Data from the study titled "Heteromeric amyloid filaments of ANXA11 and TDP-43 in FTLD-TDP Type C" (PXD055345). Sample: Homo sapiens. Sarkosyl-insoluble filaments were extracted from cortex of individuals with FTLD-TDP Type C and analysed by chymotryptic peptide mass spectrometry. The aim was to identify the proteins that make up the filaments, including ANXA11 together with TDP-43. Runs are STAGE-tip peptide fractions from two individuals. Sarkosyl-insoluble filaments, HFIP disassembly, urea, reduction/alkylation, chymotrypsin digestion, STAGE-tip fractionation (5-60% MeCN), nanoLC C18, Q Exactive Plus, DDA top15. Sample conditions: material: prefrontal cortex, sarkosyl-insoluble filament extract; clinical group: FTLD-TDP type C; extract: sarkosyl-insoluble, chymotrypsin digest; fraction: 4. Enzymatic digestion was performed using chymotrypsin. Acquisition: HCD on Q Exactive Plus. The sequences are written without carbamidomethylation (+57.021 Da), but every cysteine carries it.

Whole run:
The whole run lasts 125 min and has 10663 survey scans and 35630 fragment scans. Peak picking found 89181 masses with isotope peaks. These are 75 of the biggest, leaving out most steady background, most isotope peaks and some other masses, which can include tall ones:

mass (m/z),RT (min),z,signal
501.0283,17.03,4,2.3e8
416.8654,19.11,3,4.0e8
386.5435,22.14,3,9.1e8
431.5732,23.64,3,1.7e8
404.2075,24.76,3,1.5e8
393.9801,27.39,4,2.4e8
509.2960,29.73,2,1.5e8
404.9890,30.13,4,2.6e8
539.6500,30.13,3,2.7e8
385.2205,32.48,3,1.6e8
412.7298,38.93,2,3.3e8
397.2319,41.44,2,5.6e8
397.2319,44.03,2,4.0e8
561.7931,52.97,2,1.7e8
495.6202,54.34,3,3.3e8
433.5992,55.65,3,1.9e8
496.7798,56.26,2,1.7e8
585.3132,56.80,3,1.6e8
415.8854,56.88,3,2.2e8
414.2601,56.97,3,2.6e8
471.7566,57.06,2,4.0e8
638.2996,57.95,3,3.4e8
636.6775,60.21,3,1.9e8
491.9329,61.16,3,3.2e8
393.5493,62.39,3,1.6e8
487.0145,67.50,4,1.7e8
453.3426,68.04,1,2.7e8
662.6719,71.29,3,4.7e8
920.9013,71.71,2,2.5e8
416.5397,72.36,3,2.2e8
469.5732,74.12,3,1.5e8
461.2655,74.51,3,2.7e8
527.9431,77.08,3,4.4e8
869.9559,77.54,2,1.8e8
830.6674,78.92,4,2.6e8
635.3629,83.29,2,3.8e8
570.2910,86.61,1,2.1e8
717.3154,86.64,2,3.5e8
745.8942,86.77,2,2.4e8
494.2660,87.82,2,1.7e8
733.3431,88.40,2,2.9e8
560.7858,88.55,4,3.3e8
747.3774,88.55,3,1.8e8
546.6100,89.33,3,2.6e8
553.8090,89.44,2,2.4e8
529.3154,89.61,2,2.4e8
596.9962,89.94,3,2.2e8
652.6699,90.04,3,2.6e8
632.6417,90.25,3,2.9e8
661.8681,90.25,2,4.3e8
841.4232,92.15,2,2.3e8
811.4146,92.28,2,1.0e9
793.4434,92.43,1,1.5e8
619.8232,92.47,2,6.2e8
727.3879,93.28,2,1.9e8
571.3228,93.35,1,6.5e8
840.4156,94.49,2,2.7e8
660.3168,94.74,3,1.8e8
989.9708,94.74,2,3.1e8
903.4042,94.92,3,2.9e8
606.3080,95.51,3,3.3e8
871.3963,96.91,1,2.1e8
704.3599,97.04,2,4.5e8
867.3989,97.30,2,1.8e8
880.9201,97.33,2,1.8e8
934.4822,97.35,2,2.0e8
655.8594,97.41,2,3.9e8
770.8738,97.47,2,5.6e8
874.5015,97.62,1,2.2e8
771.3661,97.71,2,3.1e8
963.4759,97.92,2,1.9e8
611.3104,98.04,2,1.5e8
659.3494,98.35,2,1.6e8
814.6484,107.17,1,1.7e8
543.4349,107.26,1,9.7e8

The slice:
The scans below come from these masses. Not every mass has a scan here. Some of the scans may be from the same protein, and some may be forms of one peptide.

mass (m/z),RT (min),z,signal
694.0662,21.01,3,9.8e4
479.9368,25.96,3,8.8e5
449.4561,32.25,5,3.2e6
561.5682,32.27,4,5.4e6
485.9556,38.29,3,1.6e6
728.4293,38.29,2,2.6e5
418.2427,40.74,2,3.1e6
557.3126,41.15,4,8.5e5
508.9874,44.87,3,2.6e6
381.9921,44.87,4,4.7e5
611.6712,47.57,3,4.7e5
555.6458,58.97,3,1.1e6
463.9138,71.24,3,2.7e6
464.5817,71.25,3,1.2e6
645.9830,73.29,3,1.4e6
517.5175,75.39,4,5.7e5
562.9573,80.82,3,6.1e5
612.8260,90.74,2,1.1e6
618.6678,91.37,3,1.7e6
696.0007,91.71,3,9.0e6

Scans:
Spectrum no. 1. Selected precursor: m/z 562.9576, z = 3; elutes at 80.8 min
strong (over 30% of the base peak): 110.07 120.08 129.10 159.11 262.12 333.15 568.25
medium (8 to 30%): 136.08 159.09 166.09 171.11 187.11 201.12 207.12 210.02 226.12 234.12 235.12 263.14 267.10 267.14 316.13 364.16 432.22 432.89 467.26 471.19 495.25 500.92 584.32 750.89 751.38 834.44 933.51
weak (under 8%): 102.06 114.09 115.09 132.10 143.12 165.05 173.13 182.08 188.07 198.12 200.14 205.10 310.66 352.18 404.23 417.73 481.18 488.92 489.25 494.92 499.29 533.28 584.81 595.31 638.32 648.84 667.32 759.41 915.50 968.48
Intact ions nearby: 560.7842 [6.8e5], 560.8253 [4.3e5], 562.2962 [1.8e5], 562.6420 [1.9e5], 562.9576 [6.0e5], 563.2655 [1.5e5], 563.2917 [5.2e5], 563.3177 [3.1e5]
Annotated peaks: immonium E 102.06, immonium H 110.07, immonium W 159.09, a2 159.11, b2 187.11, y1 205.10, y2-H2O 316.13, internal PHE 364.16, y7-H2O++ 432.22, y3 471.19, y13+++ 500.92, internal PQIGH 533.28, y4 568.25, y11++ 638.32, y5 667.32, y13++ 750.89, y8 968.48
Candidates, best first:
* SVPQIGHSTLVPHEW, 99%

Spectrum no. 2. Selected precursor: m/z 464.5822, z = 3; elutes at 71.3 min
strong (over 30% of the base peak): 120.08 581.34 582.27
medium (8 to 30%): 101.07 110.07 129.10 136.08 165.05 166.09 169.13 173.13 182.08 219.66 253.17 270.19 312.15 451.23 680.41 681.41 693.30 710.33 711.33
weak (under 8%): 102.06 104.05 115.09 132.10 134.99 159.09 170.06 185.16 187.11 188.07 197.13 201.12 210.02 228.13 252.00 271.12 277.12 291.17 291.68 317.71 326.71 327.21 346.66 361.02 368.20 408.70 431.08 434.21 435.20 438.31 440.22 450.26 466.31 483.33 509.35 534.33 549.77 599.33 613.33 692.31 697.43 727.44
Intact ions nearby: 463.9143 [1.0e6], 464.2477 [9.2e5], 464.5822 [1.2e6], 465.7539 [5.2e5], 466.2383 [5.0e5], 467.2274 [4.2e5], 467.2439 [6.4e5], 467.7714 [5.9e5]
Annotated peaks: immonium Q 101.07, immonium E 102.06, immonium M 104.05, immonium F 120.08, y1 166.09, internal PV-CO 169.13, internal PV 197.13, internal VQ 228.13, b2-NH3 253.17, b2 270.19, y2-H2O 277.12, b5++ 291.17, b5++ 13C 291.68, internal PVD 312.15, y5-H2O++ 346.66, y3-NH3 434.21, y3 451.23, b4 466.31, b5 581.34, y4 582.27, b6 680.41, b6 13C 681.41, y5-H2O 692.31, y5-NH3 693.30, y5 710.33, y5 13C 711.33
Candidates, best first:
* LRPVDVQMREF via the M+2 peak, 99%

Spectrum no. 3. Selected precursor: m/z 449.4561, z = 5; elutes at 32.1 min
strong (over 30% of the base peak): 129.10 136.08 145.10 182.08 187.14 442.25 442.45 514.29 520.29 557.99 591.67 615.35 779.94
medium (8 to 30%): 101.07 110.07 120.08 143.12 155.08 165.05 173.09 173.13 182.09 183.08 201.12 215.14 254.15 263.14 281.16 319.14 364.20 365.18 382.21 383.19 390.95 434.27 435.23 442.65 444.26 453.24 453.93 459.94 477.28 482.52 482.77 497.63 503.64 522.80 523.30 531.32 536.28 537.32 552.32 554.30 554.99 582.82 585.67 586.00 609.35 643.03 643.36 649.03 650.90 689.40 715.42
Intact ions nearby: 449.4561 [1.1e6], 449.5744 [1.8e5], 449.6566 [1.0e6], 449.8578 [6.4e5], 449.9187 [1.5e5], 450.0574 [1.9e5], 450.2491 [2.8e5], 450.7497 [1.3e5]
Annotated peaks: a1 101.07, immonium H 110.07, immonium Y 136.08, internal TA-CO 145.10, internal TA-H2O 155.08, internal TA 173.09, internal VT-CO 173.13, y1 182.08, b2-H2O 182.09, b2-NH3 183.08, internal TL-CO 187.14, internal VT 201.12, internal TL 215.14, b3-H2O 281.16, y2 319.14, b4-H2O 382.21, b4-NH3 383.19, y10+++ 434.27, b5-H2O 453.24, y11+++ 477.28, y12+++ 520.29, b10++ 536.28, y13+++ 557.99, y14+++ 591.67, y15+++ 615.35, y16+++ 649.03, y10++ 650.90, y11++ 715.42, y12++ 779.94
Candidates, best first:
* QAVTATLEEKRKEKAKIHY, 99%

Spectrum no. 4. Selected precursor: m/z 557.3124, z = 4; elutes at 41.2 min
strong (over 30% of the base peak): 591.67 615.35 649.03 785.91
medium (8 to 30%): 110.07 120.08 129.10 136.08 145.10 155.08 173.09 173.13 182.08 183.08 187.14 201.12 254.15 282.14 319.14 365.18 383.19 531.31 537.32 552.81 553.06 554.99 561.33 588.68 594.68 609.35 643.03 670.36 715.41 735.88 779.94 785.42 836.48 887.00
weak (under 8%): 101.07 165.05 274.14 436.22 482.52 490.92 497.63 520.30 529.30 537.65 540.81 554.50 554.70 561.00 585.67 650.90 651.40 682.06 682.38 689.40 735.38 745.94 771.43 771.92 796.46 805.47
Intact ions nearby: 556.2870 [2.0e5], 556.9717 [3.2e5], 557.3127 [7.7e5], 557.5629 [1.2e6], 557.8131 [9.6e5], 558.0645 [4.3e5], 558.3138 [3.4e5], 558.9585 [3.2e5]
Relative to scan 3, the neutral mass is about 17.02 Da lighter. The peaks in common include that scan's y2, y10++, y11++, y12++, y12+++, y14+++, y15+++ and y16+++.
Annotated peaks: immonium Q 101.07, immonium H 110.07, immonium Y 136.08, internal TA-CO 145.10, a2 155.08, internal TA 173.09, internal VT-CO 173.13, y1 182.08, b2 183.08, internal VT 201.12, a3 254.15, internal TAT 274.14, b3 282.14, y2 319.14, b4-H2O 365.18, b4 383.19, b5-H2O 436.22, y12+++ 520.30, prec-H2O++++ 552.81, prec-H2O++++ 13C 553.06, y14+++ 591.67, y15+++ 615.35, y16+++ 649.03, y10++ 650.90, y17+++ 682.06, b18+++ 682.38, y11++ 715.41, y12-NH3++ 771.43, y12++ 779.94, y13++ 836.48, y14++ 887.00
Candidates, best first:
* [Gln->pyro-Glu]-QAVTATLEEKRKEKAKIHY, 99%

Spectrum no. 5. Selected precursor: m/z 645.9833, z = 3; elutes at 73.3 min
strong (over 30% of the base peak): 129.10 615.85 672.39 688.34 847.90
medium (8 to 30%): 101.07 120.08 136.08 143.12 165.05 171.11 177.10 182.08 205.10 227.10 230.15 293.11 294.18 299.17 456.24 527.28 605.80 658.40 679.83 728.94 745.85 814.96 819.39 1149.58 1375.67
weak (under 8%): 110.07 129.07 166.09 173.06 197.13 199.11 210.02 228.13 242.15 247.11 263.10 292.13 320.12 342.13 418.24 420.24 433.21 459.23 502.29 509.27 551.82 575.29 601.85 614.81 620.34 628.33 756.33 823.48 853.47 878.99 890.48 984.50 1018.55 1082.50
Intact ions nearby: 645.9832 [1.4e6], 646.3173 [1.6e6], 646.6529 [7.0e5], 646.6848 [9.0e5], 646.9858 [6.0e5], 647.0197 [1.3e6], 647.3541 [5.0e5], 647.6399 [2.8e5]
Annotated peaks: a2 101.07, immonium F 120.08, b2 129.07, y1 166.09, internal GLG 228.13, b3 242.15, y2 294.18, b4 299.17, internal GFD 320.12, internal DPE 342.13, internal LGFD 433.21, y9++ 575.29, y5 620.34, y11-NH3++ 679.83, y11++ 688.34, y12++ 745.85, y13++ 819.39, y14++ 847.90, y7 890.48, y8 1018.55, y9 1149.58, y11 1375.67
Candidates, best first:
* AGLGFDPEMQNRPTQKF, 99%

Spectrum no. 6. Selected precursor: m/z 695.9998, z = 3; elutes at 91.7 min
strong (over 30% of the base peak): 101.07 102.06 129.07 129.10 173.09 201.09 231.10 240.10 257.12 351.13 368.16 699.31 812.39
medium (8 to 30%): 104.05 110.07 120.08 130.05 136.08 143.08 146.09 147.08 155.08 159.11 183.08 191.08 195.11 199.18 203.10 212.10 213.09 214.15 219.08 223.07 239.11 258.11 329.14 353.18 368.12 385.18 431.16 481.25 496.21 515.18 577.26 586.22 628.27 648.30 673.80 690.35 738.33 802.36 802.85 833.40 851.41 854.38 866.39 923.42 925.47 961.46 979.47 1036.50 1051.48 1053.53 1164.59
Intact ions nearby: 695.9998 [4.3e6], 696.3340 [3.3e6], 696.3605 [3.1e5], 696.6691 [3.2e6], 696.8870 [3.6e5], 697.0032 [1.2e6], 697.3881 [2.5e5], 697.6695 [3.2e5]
Annotated peaks: a1 101.07, immonium E 102.06, immonium M 104.05, immonium H 110.07, b2-H2O 239.11, b2-NH3 240.10, b2 257.12, b3-NH3 368.16, b3 385.18, y6 690.35, y14++ 851.41, y16++ 979.47
Candidates, best first:
* QQQIEM[Oxidation]EKLN[Deamidated]HQGELML, 45%

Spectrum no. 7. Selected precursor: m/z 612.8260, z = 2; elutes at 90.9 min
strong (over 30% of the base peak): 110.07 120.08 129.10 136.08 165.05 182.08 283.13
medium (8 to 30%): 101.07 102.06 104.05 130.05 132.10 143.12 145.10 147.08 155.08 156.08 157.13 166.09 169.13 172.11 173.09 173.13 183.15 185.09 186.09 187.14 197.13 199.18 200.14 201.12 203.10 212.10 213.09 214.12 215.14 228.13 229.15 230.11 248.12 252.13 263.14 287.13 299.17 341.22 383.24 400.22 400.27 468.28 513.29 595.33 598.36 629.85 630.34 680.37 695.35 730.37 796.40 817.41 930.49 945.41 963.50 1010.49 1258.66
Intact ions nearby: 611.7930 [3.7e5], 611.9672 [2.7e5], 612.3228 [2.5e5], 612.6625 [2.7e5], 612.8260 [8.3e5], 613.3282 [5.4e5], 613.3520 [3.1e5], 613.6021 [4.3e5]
Annotated peaks: immonium Y 136.08, a2 145.10, b2-H2O 155.08, b2 173.09, y1 182.08, internal GAT-H2O 212.10, internal GAT 230.11, y2 283.13, b3 287.13, internal ANL 299.17, internal NLL 341.22, b4 400.22
Candidates, best first:
* TANLLLSGATTY, 95%

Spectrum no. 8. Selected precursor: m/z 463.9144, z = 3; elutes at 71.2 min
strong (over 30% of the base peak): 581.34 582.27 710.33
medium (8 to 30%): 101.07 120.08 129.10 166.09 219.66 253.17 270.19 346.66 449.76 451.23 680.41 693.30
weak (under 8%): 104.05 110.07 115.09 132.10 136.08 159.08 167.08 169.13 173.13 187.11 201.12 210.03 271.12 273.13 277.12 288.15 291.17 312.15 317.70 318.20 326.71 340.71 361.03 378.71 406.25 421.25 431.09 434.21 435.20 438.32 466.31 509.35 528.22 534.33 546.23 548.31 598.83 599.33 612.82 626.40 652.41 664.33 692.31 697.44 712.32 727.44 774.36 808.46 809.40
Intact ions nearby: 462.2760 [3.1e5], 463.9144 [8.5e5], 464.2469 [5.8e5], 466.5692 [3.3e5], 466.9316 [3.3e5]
Annotated peaks: immonium Q 101.07, immonium M 104.05, immonium F 120.08, y1 166.09, b2-NH3 253.17, b2 270.19, y2-H2O 277.12, internal MR 288.15, b5++ 291.17, internal PVD 312.15, b6++ 340.71, y5-H2O++ 346.66, y3-NH3 434.21, a4 438.32, y3 451.23, b4 466.31, b9++ 548.31, b5 581.34, y4 582.27, b10++ 612.82, a6 652.41, b6 680.41, y5-H2O 692.31, y5-NH3 693.30, y5 710.33, b7 808.46, y6 809.40
Candidates, best first:
* LRPVDVQMREF, 99%

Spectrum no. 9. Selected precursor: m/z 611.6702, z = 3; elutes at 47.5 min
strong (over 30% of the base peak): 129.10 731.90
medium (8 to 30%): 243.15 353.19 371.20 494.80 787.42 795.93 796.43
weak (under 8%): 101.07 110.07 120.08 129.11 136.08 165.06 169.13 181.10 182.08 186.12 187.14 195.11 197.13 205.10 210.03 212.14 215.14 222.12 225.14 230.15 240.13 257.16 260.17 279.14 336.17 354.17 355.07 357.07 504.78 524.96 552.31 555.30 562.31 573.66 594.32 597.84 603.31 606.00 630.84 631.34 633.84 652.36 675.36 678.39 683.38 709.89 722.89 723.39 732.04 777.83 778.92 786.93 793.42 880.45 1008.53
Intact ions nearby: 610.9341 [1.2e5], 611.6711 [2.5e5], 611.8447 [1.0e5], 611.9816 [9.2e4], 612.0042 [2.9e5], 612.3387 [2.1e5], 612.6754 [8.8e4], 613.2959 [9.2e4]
Annotated peaks: immonium Q 101.07, immonium R 129.11, immonium Y 136.08, internal PV-CO 169.13, internal GK 186.12, internal TI-CO 187.14, internal PV 197.13, internal TI 215.14, b3-H2O 225.14, b3 243.15, internal KQ 257.16, b4-H2O 353.19, b4-NH3 354.17, b4 371.20, y9++ 494.80, y10++ 552.31, y15+++ 573.66, prec-NH3+++ 606.00, y11++ 633.84, y12++ 683.38, y13-H2O++ 722.89, y13-NH3++ 723.39, y13++ 731.90, y14-H2O++ 786.93, y14-NH3++ 787.42, y14++ 795.93, y14++ 13C 796.43
Candidates, best first:
* GGKQPVYDTTIRTGRAL, 90%

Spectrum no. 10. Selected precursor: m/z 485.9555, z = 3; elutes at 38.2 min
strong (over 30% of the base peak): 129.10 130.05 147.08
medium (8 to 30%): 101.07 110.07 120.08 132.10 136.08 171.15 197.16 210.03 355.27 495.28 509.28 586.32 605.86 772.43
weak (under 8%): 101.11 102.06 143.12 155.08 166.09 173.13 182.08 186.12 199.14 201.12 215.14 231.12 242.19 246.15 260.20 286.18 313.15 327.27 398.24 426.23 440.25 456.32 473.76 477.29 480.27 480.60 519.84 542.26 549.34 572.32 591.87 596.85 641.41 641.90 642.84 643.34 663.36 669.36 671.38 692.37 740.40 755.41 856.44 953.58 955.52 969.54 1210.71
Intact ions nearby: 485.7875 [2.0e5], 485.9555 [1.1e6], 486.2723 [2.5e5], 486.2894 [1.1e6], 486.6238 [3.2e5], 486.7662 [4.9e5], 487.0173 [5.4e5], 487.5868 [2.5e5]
Annotated peaks: immonium Q 101.07, a1 101.11, y1-NH3 130.05, y1 147.08, b2 242.19, y2 246.15, internal PSGA 313.15, a3 327.27, b3 355.27, internal PSGAI 426.23, b4 456.32, b10++ 477.29, b13-H2O++ 596.85, b13++ 605.86, b10 953.58, b13 1210.71
Candidates, best first:
* KIITGKPSGAISGVQ, 90%

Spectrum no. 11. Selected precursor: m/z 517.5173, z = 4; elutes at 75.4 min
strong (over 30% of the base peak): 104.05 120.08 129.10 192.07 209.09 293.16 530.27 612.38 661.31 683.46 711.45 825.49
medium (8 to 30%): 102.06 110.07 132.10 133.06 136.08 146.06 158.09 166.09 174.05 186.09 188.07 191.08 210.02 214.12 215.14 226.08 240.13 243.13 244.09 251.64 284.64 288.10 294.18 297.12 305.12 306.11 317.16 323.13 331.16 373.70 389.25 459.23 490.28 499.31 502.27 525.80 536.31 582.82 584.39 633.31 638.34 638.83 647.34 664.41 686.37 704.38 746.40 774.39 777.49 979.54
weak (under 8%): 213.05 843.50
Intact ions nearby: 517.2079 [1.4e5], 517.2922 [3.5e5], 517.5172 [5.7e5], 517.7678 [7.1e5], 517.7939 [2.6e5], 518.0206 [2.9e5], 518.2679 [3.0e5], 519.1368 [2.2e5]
Annotated peaks: immonium E 102.06, immonium M 104.05, immonium F 120.08, y1 166.09, y2 294.18, b6++ 331.16, y6++ 389.25, b4 459.23, y8++ 490.28, a5 502.27, y9++ 525.80, b5 530.27, y4 536.31, y10++ 582.82, a6 633.31, y11-H2O++ 638.34, y11-NH3++ 638.83, y11++ 647.34, b6 661.31, y5 664.41, a7 746.40, b7 774.39, y6 777.49, y8 979.54
Candidates, best first:
* SSRQAMLENASDIKLEKF, 99%

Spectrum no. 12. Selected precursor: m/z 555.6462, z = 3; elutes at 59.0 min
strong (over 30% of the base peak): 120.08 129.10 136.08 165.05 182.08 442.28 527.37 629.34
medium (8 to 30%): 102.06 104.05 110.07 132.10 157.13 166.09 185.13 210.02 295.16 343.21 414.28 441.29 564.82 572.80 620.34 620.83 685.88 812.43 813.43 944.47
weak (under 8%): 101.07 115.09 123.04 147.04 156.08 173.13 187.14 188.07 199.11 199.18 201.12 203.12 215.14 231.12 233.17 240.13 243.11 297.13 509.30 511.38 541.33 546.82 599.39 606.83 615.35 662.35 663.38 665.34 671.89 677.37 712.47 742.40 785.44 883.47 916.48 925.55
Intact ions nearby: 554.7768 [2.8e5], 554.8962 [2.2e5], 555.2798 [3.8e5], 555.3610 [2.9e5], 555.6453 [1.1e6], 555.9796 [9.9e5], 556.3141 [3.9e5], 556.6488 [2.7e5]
Annotated peaks: immonium Q 101.07, immonium E 102.06, b2-H2O++ 120.08, immonium Y 136.08, y1 182.08, b2-NH3 240.13, y2 295.16, b10++ 564.82, b5 599.39, b11-H2O++ 620.34, b11-NH3++ 620.83, b11++ 629.34, b12-NH3++ 677.37, b12++ 685.88, b6 712.47
Candidates, best first:
* KQTKIISSNQELIY, 99%

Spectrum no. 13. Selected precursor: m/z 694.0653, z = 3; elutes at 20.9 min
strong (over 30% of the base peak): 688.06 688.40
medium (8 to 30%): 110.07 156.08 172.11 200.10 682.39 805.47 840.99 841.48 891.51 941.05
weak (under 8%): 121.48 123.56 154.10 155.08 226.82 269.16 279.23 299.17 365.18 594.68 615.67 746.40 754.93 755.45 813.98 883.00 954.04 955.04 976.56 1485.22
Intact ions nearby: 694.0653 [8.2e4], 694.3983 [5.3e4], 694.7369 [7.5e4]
Annotated peaks: immonium H 110.07, y1 156.08, a2 172.11, b2 200.10, y2 269.16, b3 299.17, y15+++ 594.68, prec-H2O+++ 688.06, prec-NH3+++ 688.40, y13++ 805.47, y14++ 840.99, y15-NH3++ 883.00, y15++ 891.51, y16++ 941.05, y17++ 976.56
Candidates, best first:
* QAVTATLEEKRKEKAKIH, 90%

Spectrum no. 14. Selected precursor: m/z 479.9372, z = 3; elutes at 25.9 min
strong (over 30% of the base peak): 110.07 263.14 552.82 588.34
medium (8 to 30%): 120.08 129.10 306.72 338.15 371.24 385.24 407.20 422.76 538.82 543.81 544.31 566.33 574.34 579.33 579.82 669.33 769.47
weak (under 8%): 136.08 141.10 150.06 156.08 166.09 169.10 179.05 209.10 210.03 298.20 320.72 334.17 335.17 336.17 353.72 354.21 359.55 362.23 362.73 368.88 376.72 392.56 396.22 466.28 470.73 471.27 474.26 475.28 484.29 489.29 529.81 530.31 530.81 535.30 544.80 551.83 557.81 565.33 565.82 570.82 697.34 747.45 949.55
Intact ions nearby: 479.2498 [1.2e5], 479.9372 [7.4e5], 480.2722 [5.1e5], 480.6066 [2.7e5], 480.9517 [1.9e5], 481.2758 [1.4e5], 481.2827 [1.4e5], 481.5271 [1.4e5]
Annotated peaks: immonium H 110.07, immonium F 120.08, internal AP-CO 141.10, y1 166.09, internal AP 169.10, internal HA 209.10, y2 263.14, b5++ 320.72, y3 334.17, y6++ 335.17, internal PTH 336.17, b6-NH3++ 376.72, b6++ 385.24, internal PTHA 407.20, prec-NH3+++ 474.26, b8-H2O++ 475.28, b8++ 484.29, b9-H2O++ 543.81, b9-H2O++ 13C 544.31, b9++ 552.82, b10-H2O++ 579.33, b10-NH3++ 579.82, b10++ 588.34, y6 669.33, b6 769.47, b8-H2O 949.55
Candidates, best first:
* KRKNIEPTHAPF, 99%

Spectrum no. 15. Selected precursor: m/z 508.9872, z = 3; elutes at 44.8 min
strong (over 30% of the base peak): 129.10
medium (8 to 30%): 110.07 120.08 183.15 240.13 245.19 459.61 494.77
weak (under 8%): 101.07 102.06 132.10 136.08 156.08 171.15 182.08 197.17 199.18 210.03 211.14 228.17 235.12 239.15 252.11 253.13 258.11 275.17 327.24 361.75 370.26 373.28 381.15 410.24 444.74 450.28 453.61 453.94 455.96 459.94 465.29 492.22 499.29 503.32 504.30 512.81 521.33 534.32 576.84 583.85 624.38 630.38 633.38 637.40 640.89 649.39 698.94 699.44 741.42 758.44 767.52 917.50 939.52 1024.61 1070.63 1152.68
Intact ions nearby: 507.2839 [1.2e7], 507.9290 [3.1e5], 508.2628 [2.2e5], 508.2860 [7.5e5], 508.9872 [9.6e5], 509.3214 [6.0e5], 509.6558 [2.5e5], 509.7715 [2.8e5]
Annotated peaks: immonium Q 101.07, immonium E 102.06, y1 132.10, b2-NH3 211.14, b2 228.17, y2 245.19, b3 327.24, y3 373.28, internal EQKL 499.29, prec-NH3+++ 503.32, b9-NH3++ 504.30, b9++ 512.81, b10++ 576.84, y5 630.38, b6-NH3 637.40, b11++ 640.89, y11++ 649.39, y12++ 698.94, y12++ 13C 699.44, y6-NH3 741.42, y6 758.44, b7 767.52, b9 1024.61, y9 1070.63, b10 1152.68
Candidates, best first:
* KVVKAQIQEQKLL, 99%

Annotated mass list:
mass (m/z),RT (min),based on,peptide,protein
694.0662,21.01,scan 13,QAVTATLEEKRKEKAKIH,RPL13A (or a close relative)
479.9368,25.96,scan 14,KRKNIEPTHAPF,MACF1
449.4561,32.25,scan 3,QAVTATLEEKRKEKAKIHY,RPL13A (or a close relative)
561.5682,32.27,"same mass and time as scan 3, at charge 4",QAVTATLEEKRKEKAKIHY,RPL13A (or a close relative)
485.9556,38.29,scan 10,KIITGKPSGAISGVQ,TBK1
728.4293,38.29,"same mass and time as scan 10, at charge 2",KIITGKPSGAISGVQ,TBK1
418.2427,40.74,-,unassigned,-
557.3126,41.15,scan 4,[Gln->pyro-Glu]-QAVTATLEEKRKEKAKIHY,RPL13A (or a close relative)
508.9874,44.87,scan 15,KVVKAQIQEQKLL,MACF1 (or a close relative)
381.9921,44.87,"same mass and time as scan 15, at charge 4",KVVKAQIQEQKLL,MACF1 (or a close relative)
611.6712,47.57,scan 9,GGKQPVYDTTIRTGRAL,MACF1
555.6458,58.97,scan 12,KQTKIISSNQELIY,TBK1
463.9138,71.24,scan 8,LRPVDVQMREF,TBK1
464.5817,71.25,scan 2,LRPVDVQMREF via the M+2 peak,TBK1
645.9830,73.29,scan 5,AGLGFDPEMQNRPTQKF,ABCF1
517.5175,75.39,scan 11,SSRQAMLENASDIKLEKF,ABCF1
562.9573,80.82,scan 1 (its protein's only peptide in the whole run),SVPQIGHSTLVPHEW,CRLF3 (rests on one peptide)
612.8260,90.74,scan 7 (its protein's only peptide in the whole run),TANLLLSGATTY,S1PR1 (rests on one peptide)
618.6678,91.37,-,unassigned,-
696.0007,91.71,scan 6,QQQIEM[Oxidation]EKLN[Deamidated]HQGELML (only a guess),"MACF1, if the peptide is right"

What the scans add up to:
- Scans 2, 8, 10 and 12: 3 peptides of Serine/threonine-protein kinase TBK1 (TBK1, Q9UHD2). These scans cover residues 46-56, 236-250 and 341-354 of its 729 residues.
- Scans 3, 4 and 13: 2 peptides of Large ribosomal subunit protein uL13 (RPL13A, P40429). These scans cover residues 150-168 of its 203 residues. Each could also come from a close relative.
- Scans 5 and 11: 2 peptides of ATP-binding cassette sub-family F member 1 (ABCF1, Q8NE71). These scans cover residues 292-309 and 436-452 of its 845 residues.
- Scans 9, 14 and 15: 3 peptides of Microtubule-actin cross-linking factor 1, isoforms 6/7 (MACF1, O94854). These scans cover residues 1505-1517, 2729-2745 and 3072-3083 of its 3515 residues. 1 of the peptides could also come from a close relative. Scan 6 may belong here too.